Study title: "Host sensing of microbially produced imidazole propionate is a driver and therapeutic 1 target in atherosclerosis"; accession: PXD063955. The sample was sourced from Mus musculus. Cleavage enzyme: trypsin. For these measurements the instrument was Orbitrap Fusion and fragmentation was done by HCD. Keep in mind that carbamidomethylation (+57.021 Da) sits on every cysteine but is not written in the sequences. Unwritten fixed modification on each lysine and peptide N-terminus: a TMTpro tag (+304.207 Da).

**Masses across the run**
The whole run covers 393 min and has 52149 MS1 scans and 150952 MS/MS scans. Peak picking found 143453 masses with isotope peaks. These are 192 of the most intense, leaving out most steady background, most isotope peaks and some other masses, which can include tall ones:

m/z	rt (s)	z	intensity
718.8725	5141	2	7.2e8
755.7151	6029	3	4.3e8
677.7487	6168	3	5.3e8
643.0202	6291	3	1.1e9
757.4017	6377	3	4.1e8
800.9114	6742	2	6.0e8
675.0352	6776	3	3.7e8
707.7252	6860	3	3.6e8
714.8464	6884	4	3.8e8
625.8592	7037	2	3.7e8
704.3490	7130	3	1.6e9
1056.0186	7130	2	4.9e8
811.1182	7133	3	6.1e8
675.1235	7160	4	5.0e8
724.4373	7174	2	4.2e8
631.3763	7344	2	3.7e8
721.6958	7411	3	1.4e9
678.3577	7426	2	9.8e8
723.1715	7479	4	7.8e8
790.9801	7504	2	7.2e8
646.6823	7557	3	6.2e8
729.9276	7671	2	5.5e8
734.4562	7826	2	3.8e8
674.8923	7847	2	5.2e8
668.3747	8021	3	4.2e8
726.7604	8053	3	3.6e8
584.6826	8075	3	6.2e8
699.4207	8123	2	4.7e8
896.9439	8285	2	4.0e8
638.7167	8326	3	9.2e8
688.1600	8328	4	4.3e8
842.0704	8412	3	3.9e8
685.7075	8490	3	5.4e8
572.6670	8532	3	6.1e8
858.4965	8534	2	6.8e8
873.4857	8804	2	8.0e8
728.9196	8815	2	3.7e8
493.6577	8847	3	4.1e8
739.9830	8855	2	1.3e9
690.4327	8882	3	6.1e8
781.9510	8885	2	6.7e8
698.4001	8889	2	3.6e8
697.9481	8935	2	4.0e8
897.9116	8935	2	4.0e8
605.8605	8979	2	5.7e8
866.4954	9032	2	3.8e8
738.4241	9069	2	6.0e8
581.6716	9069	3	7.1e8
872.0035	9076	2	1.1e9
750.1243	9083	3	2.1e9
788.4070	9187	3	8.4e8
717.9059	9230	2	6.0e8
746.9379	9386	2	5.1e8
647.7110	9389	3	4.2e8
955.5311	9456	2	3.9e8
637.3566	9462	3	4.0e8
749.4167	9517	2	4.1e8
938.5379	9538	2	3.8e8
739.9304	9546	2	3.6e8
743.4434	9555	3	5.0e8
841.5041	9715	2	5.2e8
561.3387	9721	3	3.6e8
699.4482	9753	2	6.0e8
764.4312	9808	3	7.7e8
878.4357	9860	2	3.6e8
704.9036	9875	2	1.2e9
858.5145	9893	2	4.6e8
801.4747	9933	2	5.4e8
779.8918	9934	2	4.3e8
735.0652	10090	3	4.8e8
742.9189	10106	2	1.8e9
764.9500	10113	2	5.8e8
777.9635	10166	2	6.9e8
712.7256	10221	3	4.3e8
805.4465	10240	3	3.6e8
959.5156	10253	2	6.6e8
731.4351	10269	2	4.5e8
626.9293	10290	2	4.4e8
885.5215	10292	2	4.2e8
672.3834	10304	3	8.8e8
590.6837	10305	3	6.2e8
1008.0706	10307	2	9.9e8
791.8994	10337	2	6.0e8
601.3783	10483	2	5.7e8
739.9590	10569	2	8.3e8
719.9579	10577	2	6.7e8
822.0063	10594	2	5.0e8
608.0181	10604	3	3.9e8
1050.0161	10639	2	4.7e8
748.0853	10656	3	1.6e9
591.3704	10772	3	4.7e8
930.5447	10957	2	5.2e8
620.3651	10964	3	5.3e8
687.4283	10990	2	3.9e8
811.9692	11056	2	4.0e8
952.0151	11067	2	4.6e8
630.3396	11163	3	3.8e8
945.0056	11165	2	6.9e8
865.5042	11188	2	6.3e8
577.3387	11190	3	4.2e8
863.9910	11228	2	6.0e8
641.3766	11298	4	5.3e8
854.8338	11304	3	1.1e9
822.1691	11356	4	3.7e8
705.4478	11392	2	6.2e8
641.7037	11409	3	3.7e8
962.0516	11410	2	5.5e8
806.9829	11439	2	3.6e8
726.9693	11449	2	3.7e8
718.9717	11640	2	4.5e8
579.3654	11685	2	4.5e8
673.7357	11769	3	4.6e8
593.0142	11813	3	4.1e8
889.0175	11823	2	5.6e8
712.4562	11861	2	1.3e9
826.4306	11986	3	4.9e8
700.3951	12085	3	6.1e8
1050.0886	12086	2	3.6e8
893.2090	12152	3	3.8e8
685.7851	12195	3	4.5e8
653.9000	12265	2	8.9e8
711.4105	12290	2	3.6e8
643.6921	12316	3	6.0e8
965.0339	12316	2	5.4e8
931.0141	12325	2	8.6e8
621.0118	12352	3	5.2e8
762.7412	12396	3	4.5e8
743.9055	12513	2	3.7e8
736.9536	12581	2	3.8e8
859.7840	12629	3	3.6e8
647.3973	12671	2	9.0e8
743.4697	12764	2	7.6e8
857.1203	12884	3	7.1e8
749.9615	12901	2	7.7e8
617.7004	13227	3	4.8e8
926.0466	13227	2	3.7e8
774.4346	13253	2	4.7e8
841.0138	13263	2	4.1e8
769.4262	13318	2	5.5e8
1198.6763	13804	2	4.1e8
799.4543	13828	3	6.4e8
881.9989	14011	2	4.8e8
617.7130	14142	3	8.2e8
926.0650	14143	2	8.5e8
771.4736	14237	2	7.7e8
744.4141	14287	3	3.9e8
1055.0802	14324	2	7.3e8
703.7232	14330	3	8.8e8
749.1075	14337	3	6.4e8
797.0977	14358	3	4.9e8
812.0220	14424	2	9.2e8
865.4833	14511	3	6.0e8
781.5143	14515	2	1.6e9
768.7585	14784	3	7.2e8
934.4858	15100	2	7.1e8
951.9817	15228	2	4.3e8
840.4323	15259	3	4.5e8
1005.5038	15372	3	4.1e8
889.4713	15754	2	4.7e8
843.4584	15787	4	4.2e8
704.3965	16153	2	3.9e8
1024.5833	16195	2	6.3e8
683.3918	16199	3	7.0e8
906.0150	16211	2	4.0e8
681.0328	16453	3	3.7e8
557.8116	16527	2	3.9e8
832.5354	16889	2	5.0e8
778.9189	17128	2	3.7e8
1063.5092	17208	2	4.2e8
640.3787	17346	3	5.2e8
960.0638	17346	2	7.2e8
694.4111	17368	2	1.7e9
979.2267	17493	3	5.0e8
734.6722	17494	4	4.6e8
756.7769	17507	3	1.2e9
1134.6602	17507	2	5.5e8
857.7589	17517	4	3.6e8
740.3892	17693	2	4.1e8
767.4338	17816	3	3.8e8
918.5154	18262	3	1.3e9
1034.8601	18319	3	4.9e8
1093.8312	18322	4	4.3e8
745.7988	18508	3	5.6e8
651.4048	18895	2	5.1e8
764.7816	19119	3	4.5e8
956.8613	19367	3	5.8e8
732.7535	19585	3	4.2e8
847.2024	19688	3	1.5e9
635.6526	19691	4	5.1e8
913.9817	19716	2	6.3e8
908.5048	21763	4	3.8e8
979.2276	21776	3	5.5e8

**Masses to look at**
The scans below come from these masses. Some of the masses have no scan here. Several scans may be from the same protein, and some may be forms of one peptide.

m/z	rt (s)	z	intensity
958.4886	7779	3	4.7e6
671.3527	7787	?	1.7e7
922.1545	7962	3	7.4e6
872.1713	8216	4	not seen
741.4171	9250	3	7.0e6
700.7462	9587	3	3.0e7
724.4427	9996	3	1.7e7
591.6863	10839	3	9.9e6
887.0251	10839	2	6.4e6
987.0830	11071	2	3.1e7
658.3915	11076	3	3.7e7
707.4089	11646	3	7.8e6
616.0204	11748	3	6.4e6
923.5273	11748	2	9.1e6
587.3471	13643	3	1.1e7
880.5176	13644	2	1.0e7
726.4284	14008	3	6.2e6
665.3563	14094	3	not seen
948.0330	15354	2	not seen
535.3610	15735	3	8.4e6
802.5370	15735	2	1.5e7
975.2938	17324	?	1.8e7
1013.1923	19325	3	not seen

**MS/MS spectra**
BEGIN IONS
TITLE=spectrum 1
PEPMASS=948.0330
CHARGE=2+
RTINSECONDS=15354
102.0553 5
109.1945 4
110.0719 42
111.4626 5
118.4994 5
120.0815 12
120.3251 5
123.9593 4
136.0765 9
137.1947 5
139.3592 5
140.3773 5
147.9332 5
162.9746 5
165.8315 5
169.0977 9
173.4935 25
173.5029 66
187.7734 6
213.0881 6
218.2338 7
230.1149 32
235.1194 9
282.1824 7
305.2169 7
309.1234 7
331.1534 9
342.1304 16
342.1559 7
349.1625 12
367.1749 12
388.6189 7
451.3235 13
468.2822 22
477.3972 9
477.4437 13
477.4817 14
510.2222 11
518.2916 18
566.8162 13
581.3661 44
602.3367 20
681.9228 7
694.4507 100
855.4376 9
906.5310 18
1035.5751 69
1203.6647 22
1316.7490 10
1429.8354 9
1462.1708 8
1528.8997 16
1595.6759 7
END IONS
Proposed peptide: YILPDEPAIIVHPN
Estimated confidence: 0.99
Source protein: Cell division cycle and apoptosis regulator protein 1 (Ccar1, Q8CH18)
Fragment assignments:
  230.1149 y2 +PN
  367.1749 y3 +H
  468.2822 b1 +Y
  581.3661 b2 +I
  694.4507 b3 +L
  906.5310 b5 +PD
  1035.5751 b6 +E
  1203.6647 b8 +PA
  1316.7490 b9 +I
  1429.8354 b10 +I
  1528.8997 b11 +V
  213.0881 y2-NH3
  349.1625 y3-H2O
  169.0977 int PA
  235.1194 int HP
  282.1824 int PAI
  342.1304 int PDE
  510.2222 int PDEPA
  102.0553 Imm-E
  110.0719 Imm-H
  136.0765 Imm-Y
  305.2169 whole tag

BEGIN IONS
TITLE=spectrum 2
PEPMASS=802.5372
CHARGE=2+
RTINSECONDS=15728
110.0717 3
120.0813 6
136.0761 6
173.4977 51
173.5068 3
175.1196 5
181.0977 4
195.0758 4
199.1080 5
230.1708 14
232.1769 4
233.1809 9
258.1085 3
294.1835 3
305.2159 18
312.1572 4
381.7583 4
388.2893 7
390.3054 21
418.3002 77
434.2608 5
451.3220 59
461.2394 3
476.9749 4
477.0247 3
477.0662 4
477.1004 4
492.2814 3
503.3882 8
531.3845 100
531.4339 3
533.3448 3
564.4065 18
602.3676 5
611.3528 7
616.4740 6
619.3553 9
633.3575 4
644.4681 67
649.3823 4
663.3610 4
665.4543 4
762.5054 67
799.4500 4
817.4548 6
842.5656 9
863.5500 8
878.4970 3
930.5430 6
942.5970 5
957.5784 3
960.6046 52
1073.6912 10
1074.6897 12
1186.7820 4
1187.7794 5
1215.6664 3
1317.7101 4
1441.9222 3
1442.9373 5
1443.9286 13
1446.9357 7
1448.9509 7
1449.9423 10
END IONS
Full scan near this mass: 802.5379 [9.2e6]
Proposed peptide: LLLPTPTIK
Estimated confidence: 0.99
Source protein: Cell division cycle and apoptosis regulator protein 1 (Ccar1, Q8CH18)
Fragment assignments:
  451.3220 y1 +K
  564.4065 y2 +I
  665.4543 y3 +T
  762.5054 y4 +P
  381.7583 y4(2+)
  863.5500 y5 +T
  960.6046 y6 +P
  1073.6912 y7 +L
  1186.7820 y8 +L
  418.3002 b1 +L
  531.3845 b2 +L
  644.4681 b3 +L
  842.5656 b5 +PT
  942.5970 y6-H2O
  390.3054 a1
  503.3882 a2
  616.4740 a3
  181.0977 int PT-H2O
  199.1080 int PT
  305.2159 whole tag
  1074.6897 y7 iso1
  1187.7794 y8 iso1

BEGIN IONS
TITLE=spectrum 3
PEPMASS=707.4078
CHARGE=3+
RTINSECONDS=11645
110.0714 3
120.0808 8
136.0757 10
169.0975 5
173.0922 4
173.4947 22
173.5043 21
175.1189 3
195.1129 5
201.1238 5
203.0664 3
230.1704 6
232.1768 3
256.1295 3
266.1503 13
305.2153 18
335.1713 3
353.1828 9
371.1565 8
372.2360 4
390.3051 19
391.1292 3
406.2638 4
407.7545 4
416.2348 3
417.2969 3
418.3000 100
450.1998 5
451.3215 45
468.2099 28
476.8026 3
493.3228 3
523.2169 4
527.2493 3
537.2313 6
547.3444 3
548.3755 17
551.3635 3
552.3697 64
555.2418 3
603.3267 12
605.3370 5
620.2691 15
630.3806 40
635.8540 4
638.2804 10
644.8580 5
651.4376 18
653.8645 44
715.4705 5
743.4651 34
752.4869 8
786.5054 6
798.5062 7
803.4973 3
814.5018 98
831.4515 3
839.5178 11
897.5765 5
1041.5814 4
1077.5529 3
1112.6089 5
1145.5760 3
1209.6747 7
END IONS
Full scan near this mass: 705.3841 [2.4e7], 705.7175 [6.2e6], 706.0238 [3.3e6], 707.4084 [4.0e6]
Proposed peptide: IPDLAPPASDSTVTK
Estimated confidence: 0.99
Source protein: Serine/threonine-protein kinase N2 (Pkn2, Q8BWW9)
Fragment assignments:
  451.3215 y1 +K
  552.3697 y2 +T
  651.4376 y3 +V
  752.4869 y4 +T
  839.5178 y5 +S
  1041.5814 y7 +SD
  1112.6089 y8 +A
  1209.6747 y9 +P
  605.3370 y9(2+)
  653.8645 y10(2+) +P
  418.3000 b1 +I
  630.3806 b3 +PD
  743.4651 b4 +L
  814.5018 b5 +A
  644.8580 y10-H2O(2+)
  390.3051 a1
  715.4705 a4
  786.5054 a5
  169.0975 int AP
  195.1129 int PP
  201.1238 int TV
  203.0664 int SD
  256.1295 int PAS
  266.1503 int APP
  353.1828 int PPAS
  371.1565 int PASD
  468.2099 int PPASD
  555.2418 int PPASDS
  305.2153 whole tag

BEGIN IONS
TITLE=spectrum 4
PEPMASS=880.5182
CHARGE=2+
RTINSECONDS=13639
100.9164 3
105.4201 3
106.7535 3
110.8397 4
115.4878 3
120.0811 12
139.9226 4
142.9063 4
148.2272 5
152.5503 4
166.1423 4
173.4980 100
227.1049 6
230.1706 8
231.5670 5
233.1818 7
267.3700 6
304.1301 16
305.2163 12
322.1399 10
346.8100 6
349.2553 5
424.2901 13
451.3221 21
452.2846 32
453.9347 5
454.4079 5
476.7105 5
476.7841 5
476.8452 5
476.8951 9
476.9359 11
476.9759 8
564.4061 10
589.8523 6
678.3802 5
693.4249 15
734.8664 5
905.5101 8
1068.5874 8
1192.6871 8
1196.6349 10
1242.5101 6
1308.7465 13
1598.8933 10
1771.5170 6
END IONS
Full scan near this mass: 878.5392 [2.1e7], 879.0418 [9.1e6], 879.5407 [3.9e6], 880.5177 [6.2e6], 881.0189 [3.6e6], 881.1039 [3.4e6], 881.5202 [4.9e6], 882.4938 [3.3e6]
Proposed peptide: FPELNYQLK
Estimated confidence: 0.99
Source protein: Signal transducer and activator of transcription 3 (Stat3, P42227)
Fragment assignments:
  451.3221 y1 +K
  564.4061 y2 +L
  1308.7465 y8
  452.2846 b1 +F
  678.3802 b3 +PE
  905.5101 b5 +LN
  1196.6349 b7 +YQ
  424.2901 a1
  120.0811 Imm-F
  305.2163 whole tag

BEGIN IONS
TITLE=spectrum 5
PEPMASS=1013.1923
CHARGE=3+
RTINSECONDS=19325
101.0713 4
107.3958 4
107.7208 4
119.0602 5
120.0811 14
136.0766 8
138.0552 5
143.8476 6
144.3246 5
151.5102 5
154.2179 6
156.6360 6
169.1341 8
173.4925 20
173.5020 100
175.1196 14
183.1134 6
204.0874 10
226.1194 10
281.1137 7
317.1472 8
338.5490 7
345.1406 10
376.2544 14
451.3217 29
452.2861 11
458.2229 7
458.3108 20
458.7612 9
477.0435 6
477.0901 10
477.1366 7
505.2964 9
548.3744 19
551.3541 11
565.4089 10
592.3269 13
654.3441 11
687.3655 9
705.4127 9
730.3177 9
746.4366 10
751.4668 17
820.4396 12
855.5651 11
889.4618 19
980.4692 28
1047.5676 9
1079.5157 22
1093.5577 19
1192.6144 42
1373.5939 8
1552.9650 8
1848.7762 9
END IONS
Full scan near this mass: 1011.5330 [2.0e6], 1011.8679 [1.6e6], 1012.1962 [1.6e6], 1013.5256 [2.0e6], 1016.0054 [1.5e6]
Proposed peptide: AESIDCIVPVTENLLCTGSTDGIIR
Estimated confidence: 0.90
Source protein: WD repeat-containing protein 55 (Wdr55, Q9CX97)
Fragment assignments:
  175.1196 y1 +R
  458.3108 y4 +GII
  1079.5157 y10
  376.2544 b1 +A
  505.2964 b2 +E
  592.3269 b3 +S
  705.4127 b4 +I
  820.4396 b5 +D
  980.4692 b6 +C
  1093.5577 b7 +I
  1192.6144 b8 +V
  345.1406 int TEN
  458.2229 int TENL
  654.3441 int PVTENL

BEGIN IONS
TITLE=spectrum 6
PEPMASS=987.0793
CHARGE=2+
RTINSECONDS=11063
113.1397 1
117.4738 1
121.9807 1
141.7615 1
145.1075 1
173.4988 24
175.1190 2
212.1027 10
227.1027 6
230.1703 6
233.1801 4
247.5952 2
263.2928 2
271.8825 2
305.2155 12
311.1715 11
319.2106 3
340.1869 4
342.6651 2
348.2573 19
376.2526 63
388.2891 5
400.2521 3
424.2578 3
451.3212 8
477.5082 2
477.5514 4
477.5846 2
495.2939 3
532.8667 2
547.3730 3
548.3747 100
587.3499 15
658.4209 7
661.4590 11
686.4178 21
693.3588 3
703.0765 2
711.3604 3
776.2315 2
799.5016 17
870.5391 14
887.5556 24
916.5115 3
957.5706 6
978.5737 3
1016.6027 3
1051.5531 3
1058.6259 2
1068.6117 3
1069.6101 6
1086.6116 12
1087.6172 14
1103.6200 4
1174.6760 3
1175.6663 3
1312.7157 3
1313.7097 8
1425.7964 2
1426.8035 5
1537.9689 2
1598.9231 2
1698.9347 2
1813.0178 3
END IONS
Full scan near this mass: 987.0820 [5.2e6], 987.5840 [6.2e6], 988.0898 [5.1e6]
Proposed peptide: APNVLASEPEIPK
Estimated confidence: 0.99
Source protein: Adenylate kinase 2, mitochondrial (Ak2, Q9WTP6)
Fragment assignments:
  451.3212 y1 +K
  548.3747 y2 +P
  661.4590 y3 +I
  887.5556 y5 +PE
  1016.6027 y6 +E
  1174.6760 y8 +AS
  376.2526 b1 +A
  587.3499 b3 +PN
  686.4178 b4 +V
  799.5016 b5 +L
  870.5391 b6 +A
  957.5706 b7 +S
  1086.6116 b8 +E
  1312.7157 b10 +PE
  1425.7964 b11 +I
  1068.6117 b8-H2O
  348.2573 a1
  658.4209 a4
  1058.6259 a8
  978.5737 precursor-NH3(2+)
  212.1027 int PN
  227.1027 int EP
  311.1715 int PNV
  340.1869 int PEI
  424.2578 int PNVL
  495.2939 int PNVLA
  305.2155 whole tag
  1087.6172 b8 iso1

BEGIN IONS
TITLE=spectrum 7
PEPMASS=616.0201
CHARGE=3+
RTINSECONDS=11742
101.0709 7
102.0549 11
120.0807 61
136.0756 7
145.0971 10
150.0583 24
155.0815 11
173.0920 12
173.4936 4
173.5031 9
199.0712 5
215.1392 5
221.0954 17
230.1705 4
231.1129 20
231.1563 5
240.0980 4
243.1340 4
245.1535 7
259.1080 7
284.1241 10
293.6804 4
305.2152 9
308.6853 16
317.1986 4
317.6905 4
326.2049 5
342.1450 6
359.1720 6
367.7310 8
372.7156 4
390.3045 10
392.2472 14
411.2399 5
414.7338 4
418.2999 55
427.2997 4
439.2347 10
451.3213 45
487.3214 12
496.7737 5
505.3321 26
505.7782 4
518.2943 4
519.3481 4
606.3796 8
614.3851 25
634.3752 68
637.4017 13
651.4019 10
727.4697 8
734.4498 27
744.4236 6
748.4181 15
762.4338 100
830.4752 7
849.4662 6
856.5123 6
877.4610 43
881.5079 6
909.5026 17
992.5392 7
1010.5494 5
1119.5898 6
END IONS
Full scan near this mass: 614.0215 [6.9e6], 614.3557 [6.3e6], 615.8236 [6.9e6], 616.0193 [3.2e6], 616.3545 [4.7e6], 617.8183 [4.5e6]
Proposed peptide: ITDNELELYK
Estimated confidence: 0.99
Source protein: Solute carrier family 12 member 2 (Slc12a2, P55012)
Fragment assignments:
  451.3213 y1 +K
  614.3851 y2 +Y
  727.4697 y3 +L
  856.5123 y4 +E
  418.2999 b1 +I
  519.3481 b2 +T
  634.3752 b3 +D
  748.4181 b4 +N
  877.4610 b5 +E
  1119.5898 b7 +LE
  390.3045 a1
  606.3796 a3
  849.4662 a5
  102.0549 Imm-E
  136.0756 Imm-Y
  305.2152 whole tag

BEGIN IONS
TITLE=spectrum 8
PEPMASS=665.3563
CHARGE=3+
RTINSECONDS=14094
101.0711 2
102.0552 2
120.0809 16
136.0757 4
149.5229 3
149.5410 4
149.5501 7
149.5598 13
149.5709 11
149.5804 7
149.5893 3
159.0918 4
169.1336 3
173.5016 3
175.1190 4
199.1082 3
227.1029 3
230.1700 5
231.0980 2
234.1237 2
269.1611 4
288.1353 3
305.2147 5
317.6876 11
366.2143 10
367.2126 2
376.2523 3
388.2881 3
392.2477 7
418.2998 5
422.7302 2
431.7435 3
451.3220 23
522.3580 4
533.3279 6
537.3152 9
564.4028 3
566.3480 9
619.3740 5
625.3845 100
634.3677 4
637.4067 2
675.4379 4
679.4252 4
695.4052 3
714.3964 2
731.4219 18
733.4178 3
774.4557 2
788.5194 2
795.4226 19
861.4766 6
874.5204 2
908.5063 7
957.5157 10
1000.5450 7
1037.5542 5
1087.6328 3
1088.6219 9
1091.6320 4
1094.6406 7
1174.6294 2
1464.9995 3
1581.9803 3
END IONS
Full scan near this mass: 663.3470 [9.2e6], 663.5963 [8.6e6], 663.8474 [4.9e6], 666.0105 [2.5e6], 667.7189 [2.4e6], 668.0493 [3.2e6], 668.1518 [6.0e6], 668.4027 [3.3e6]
Proposed peptide: LDFDLEPEPPPAPPR
Estimated confidence: 0.99
Source protein: Serine/threonine-protein kinase N2 (Pkn2, Q8BWW9)
Fragment assignments:
  175.1190 y1 +R
  537.3152 y5
  269.1611 y5(2+)
  634.3677 y6 +P
  317.6876 y6(2+)
  731.4219 y7 +P
  366.2143 y7(2+)
  957.5157 y9 +PE
  418.2998 b1 +L
  533.3279 b2 +D
  795.4226 b4 +FD
  908.5063 b5 +L
  1037.5542 b6 +E
  714.3964 y7-NH3
  102.0552 Imm-E
  120.0809 Imm-F
  305.2147 whole tag

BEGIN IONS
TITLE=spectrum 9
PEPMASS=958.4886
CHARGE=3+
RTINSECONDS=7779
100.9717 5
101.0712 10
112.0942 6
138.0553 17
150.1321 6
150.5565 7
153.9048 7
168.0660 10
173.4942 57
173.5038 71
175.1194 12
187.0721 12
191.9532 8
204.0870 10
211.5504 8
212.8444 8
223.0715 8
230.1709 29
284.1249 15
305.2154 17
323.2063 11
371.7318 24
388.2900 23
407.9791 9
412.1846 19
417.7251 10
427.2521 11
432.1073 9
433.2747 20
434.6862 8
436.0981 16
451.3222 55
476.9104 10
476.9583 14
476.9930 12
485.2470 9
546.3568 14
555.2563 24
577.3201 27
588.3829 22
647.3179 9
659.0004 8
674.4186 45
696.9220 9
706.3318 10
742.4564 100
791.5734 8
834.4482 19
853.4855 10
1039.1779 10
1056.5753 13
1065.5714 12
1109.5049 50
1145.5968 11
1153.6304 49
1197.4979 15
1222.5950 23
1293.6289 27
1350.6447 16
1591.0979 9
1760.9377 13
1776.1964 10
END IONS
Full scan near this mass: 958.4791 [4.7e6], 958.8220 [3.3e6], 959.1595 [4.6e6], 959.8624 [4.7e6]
Proposed peptide: QLQCCDLAGLQEPGEQPGHK
Estimated confidence: 0.99
Source protein: tRNA (guanine-N(7)-)-methyltransferase non-catalytic subunit WDR4 (Wdr4, Q9EP82)
Fragment assignments:
  451.3222 y1 +K
  588.3829 y2 +H
  323.2063 y3(2+) +G
  742.4564 y4 +P
  371.7318 y4(2+)
  1056.5753 y7 +GEQ
  1153.6304 y8 +P
  577.3201 y8(2+)
  433.2747 b1 +Q
  546.3568 b2 +L
  674.4186 b3 +Q
  834.4482 b4 +C
  1109.5049 b6 +CD
  1222.5950 b7 +L
  1293.6289 b8 +A
  1350.6447 b9 +G
  853.4855 y5-NH3
  427.2521 y5-NH3(2+)
  187.0721 int GE
  284.1249 int EPG
  412.1846 int QEPG
  436.0981 int CCD
  101.0712 Imm-Q
  305.2154 whole tag

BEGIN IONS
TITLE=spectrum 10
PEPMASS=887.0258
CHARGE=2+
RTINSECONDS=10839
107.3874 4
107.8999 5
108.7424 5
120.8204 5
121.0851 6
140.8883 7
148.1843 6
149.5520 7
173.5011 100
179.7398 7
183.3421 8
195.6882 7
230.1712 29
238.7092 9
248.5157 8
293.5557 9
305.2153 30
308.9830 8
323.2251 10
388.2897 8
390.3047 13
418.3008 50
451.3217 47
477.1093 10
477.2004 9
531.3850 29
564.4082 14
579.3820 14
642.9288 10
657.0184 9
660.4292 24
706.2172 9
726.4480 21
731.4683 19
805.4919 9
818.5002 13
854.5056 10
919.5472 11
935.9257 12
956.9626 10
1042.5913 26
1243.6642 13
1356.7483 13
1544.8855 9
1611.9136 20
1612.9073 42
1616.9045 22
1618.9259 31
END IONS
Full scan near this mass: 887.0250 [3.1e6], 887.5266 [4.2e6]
Proposed peptide: LLEASTQFQK
Estimated confidence: 0.99
Source protein: Solute carrier family 12 member 2 (Slc12a2, P55012)
Fragment assignments:
  451.3217 y1 +K
  579.3820 y2 +Q
  726.4480 y3 +F
  854.5056 y4 +Q
  1042.5913 y6 +ST
  418.3008 b1 +L
  531.3850 b2 +L
  660.4292 b3 +E
  731.4683 b4 +A
  818.5002 b5 +S
  919.5472 b6 +T
  390.3047 a1
  305.2153 whole tag

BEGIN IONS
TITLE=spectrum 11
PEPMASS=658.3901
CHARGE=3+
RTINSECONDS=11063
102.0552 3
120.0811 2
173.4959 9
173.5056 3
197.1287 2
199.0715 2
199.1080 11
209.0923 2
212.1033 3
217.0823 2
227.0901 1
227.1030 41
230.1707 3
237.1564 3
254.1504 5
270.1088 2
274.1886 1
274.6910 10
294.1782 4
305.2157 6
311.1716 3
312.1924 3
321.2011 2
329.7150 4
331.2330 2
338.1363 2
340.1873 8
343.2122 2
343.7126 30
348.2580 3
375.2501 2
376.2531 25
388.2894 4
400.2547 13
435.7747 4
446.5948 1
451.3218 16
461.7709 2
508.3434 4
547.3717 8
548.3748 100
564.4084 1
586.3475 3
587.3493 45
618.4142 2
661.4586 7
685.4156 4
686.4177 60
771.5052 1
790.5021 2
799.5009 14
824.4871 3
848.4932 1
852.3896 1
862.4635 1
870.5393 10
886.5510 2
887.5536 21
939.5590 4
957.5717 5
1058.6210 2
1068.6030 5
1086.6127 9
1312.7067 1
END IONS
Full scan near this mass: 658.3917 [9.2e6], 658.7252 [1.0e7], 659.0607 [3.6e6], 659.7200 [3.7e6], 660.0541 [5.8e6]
The same neutral mass as scan 6, at another charge and at about the same time. The peaks in common include scan 6's b6, b7, b8, b10, y1, y2, y3 and y5.
Proposed peptide: APNVLASEPEIPK
Estimated confidence: 0.99
Source protein: Adenylate kinase 2, mitochondrial (Ak2, Q9WTP6)
Fragment assignments:
  451.3218 y1 +K
  548.3748 y2 +P
  274.6910 y2(2+)
  661.4586 y3 +I
  331.2330 y3(2+)
  790.5021 y4 +E
  887.5536 y5 +P
  376.2531 b1 +A
  587.3493 b3 +PN
  686.4177 b4 +V
  799.5009 b5 +L
  870.5393 b6 +A
  957.5717 b7 +S
  1086.6127 b8 +E
  1312.7067 b10 +PE
  939.5590 b7-H2O
  1068.6030 b8-H2O
  348.2580 a1
  771.5052 a5
  1058.6210 a8
  199.0715 int SE-H2O
  199.1080 int EP-CO
  209.0923 int EP-H2O
  212.1033 int PN
  217.0823 int SE
  227.1030 int EP
  311.1716 int PNV
  340.1873 int PEI
  102.0552 Imm-E
  305.2157 whole tag

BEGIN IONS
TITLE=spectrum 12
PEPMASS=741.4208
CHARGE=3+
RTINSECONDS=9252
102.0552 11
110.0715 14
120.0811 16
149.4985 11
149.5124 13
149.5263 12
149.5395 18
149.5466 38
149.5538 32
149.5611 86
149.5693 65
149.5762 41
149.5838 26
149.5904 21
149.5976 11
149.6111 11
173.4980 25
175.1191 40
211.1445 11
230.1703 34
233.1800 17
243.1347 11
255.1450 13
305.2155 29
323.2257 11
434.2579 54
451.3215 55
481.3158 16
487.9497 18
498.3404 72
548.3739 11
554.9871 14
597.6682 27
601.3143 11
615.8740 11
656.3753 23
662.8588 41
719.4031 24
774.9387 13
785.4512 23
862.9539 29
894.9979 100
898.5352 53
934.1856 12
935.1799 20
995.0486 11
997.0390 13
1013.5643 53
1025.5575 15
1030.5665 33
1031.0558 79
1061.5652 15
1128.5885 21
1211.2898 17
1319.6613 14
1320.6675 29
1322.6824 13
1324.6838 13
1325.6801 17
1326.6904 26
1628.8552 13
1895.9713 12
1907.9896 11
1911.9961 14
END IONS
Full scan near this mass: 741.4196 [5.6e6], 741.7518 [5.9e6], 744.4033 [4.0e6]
Proposed peptide: EPMKDDITGEPLIR
Estimated confidence: 0.99
Source protein: Adenylate kinase 2, mitochondrial (Ak2, Q9WTP6)
Fragment assignments:
  175.1191 y1 +R
  498.3404 y4 +PLI
  785.4512 y7 +TGE
  898.5352 y8 +I
  1013.5643 y9 +D
  1128.5885 y10 +D
  894.9979 y13(2+) +PMK
  434.2579 b1 +E
  662.8588 b6(2+)
  719.4031 b7(2+) +I
  862.9539 b10(2+) +TGE
  481.3158 y4-NH3
  102.0552 Imm-E
  305.2155 whole tag

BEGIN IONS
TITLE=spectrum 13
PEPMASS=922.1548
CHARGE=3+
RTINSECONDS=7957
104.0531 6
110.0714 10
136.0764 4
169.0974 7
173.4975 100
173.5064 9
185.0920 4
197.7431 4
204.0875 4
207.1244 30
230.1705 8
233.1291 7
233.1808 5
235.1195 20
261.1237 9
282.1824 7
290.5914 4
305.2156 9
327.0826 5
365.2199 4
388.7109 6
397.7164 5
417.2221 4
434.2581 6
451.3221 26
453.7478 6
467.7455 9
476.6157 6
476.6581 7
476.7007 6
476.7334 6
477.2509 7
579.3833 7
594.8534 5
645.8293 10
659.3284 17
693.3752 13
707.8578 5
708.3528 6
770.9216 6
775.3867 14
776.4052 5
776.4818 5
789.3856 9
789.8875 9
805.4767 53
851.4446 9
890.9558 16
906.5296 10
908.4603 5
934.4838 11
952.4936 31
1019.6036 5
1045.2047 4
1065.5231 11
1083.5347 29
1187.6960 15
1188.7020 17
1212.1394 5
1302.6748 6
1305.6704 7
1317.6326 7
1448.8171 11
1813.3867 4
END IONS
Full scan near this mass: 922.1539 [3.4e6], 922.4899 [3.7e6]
Proposed peptide: ESTATGTMPHPYPALTPEQK
Estimated confidence: 0.99
Source protein: Fructose-bisphosphate aldolase (Aldoa, A6ZI44)
Fragment assignments:
  451.3221 y1 +K
  579.3833 y2 +Q
  805.4767 y4 +PE
  906.5296 y5 +T
  1019.6036 y6 +L
  1187.6960 y8 +PA
  434.2581 b1 +E
  693.3752 b4 +STA
  851.4446 b6 +TG
  952.4936 b7 +T
  1083.5347 b8 +M
  659.3284 b10(2+) +PH
  707.8578 b11(2+) +P
  789.3856 b12(2+) +Y
  776.4052 b5-H2O
  934.4838 b7-H2O
  1065.5231 b8-H2O
  169.0974 int PA
  207.1244 int PH-CO
  233.1291 int PY-CO
  235.1195 int PH
  261.1237 int PY
  282.1824 int PAL
  104.0531 Imm-M
  110.0714 Imm-H
  136.0764 Imm-Y
  305.2156 whole tag
  789.8875 b12(2+) iso1
  1188.7020 y8 iso1

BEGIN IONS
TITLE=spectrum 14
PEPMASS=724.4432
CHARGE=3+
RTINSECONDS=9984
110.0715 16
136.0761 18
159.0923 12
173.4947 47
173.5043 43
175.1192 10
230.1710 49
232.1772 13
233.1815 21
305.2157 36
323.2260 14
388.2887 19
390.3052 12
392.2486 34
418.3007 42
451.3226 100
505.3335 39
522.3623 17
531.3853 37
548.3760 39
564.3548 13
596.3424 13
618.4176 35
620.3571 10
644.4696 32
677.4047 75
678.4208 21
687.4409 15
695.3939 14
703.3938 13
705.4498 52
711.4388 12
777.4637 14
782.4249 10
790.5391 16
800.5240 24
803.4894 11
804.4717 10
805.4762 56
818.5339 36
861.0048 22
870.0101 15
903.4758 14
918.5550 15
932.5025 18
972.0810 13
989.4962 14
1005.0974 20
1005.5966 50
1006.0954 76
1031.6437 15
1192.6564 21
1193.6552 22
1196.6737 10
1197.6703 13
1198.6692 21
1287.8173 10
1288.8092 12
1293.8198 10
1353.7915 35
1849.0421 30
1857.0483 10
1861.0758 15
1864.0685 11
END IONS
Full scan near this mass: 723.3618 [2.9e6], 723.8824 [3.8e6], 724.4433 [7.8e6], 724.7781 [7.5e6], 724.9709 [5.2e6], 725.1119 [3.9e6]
Proposed peptide: SLLSLPEKEDK
Estimated confidence: 0.99
Source protein: Cell division cycle and apoptosis regulator protein 1 (Ccar1, Q8CH18)
Fragment assignments:
  451.3226 y1 +K
  695.3939 y3 +ED
  564.3548 y4(2+) +K
  1353.7915 y6 +PE
  677.4047 y6(2+)
  777.4637 y8(2+) +SL
  392.2486 b1 +S
  505.3335 b2 +L
  618.4176 b3 +L
  705.4498 b4 +S
  818.5339 b5 +L
  803.4894 b9(2+)
  861.0048 b10(2+) +D
  620.3571 y5-NH3(2+)
  687.4409 b4-H2O
  800.5240 b5-H2O
  790.5391 a5
  903.4758 int PEKED
  305.2157 whole tag

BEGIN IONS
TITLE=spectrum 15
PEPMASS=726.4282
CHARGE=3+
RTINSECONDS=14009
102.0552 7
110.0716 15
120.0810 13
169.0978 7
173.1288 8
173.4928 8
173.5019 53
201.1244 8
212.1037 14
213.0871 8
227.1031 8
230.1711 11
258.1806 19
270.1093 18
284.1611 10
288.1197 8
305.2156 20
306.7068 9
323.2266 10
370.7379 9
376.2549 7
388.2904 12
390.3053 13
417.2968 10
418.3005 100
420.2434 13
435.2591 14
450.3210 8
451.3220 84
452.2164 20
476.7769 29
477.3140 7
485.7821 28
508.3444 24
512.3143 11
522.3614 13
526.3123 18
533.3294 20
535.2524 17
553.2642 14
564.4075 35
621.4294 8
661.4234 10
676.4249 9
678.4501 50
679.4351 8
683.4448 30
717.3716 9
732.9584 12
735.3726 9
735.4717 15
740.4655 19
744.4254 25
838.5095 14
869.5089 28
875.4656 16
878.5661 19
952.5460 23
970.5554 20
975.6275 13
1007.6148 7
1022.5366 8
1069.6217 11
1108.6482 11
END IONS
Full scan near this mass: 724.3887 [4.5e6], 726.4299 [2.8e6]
Proposed peptide: LPPAGETVTESLNLK
Estimated confidence: 0.99
Source protein: Coiled-coil domain-containing protein 86 (Ccdc86, Q9JJ89)
Fragment assignments:
  451.3220 y1 +K
  564.4075 y2 +L
  678.4501 y3 +N
  878.5661 y5 +SL
  1007.6148 y6 +E
  1108.6482 y7 +T
  418.3005 b1 +L
  683.4448 b4 +PPA
  740.4655 b5 +G
  869.5089 b6 +E
  970.5554 b7 +T
  1069.6217 b8 +V
  661.4234 y3-NH3
  952.5460 b7-H2O
  390.3053 a1
  169.0978 int PA
  173.1288 int TV-CO
  201.1244 int TV
  270.1093 int GET-H2O
  288.1197 int GET
  452.2164 int PPAGE
  553.2642 int PPAGET
  102.0552 Imm-E
  305.2156 whole tag

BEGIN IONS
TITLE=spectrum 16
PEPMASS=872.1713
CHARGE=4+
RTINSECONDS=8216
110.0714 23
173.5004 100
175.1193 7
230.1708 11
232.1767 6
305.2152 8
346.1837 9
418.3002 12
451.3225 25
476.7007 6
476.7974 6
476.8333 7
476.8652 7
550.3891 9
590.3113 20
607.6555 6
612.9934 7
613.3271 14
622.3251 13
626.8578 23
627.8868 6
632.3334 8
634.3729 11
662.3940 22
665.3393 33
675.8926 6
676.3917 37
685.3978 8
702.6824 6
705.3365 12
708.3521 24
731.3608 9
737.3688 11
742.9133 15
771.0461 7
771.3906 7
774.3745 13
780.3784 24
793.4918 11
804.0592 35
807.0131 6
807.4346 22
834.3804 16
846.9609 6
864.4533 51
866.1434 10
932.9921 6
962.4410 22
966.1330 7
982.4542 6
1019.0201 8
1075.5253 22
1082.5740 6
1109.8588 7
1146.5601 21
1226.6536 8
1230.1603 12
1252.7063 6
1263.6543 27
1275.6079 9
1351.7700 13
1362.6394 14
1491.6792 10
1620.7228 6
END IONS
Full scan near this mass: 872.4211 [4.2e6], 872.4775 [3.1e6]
Proposed peptide: LTDTSKDDENHEESEALQEDMLGNR selected as M+1
Estimated confidence: 0.99
Source protein: Cell division cycle and apoptosis regulator protein 1 (Ccar1, Q8CH18)
Fragment assignments:
  175.1193 y1 +R
  346.1837 y3 +GN
  590.3113 y5 +ML
  705.3365 y6 +D
  834.3804 y7 +E
  962.4410 y8 +Q
  1075.5253 y9 +L
  1146.5601 y10 +A
  1275.6079 y11 +E
  1362.6394 y12 +S
  1491.6792 y13 +E
  1620.7228 y14 +E
  418.3002 b1 +L
  634.3729 b3 +TD
  627.8868 b6(2+) +TSK
  685.3978 b7(2+) +D
  742.9133 b8(2+) +D
  807.4346 b9(2+) +E
  864.4533 b10(2+) +N
  932.9921 b11(2+) +H
  622.3251 b11(3+)
  665.3393 b12(3+) +E
  708.3521 b13(3+) +E
  737.3688 b14(3+) +S
  780.3784 b15(3+) +E
  804.0592 b16(3+) +A
  1351.7700 b7-H2O
  676.3917 b7-H2O(2+)
  110.0714 Imm-H
  305.2152 whole tag

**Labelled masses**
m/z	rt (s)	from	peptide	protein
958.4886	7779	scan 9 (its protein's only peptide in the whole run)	QLQCCDLAGLQEPGEQPGHK	Wdr4 (rests on one peptide)
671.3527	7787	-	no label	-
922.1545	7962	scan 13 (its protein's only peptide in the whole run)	ESTATGTMPHPYPALTPEQK	Aldoa (rests on one peptide)
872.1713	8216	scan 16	LTDTSKDDENHEESEALQEDMLGNR selected as M+1	Ccar1
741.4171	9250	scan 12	EPMKDDITGEPLIR	Ak2
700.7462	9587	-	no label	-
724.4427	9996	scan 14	SLLSLPEKEDK	Ccar1
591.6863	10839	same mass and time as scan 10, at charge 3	LLEASTQFQK	Slc12a2
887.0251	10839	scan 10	LLEASTQFQK	Slc12a2
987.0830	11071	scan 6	APNVLASEPEIPK	Ak2
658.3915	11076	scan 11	APNVLASEPEIPK	Ak2
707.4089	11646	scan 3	IPDLAPPASDSTVTK	Pkn2
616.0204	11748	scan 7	ITDNELELYK	Slc12a2
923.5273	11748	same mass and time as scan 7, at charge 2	ITDNELELYK	Slc12a2
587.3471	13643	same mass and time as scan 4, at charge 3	FPELNYQLK	Stat3
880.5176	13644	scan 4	FPELNYQLK	Stat3
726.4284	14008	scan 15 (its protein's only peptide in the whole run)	LPPAGETVTESLNLK	Ccdc86 (rests on one peptide)
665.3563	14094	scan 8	LDFDLEPEPPPAPPR	Pkn2
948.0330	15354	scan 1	YILPDEPAIIVHPN	Ccar1
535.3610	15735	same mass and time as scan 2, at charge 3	LLLPTPTIK	Ccar1
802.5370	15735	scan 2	LLLPTPTIK	Ccar1
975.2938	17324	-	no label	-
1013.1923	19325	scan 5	AESIDCIVPVTENLLCTGSTDGIIR	Wdr55

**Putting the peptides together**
- Scans 1, 2, 14 and 16: 4 peptides of Cell division cycle and apoptosis regulator protein 1 (Ccar1, Q8CH18). These scans cover residues 718-731, 786-796 and 975-1008 of its 1146 residues.
- Scans 3 and 8: 2 peptides of Serine/threonine-protein kinase N2 (Pkn2, Q8BWW9). These scans cover residues 550-579 of its 983 residues.
- Scans 6, 11 and 12: 2 peptides of Adenylate kinase 2, mitochondrial (Ak2, Q9WTP6). These scans cover residues 2-14 and 161-174 of its 239 residues.
- Scans 7 and 10: 2 peptides of Solute carrier family 12 member 2 (Slc12a2, P55012). These scans cover residues 1001-1010 and 1127-1136 of its 1205 residues.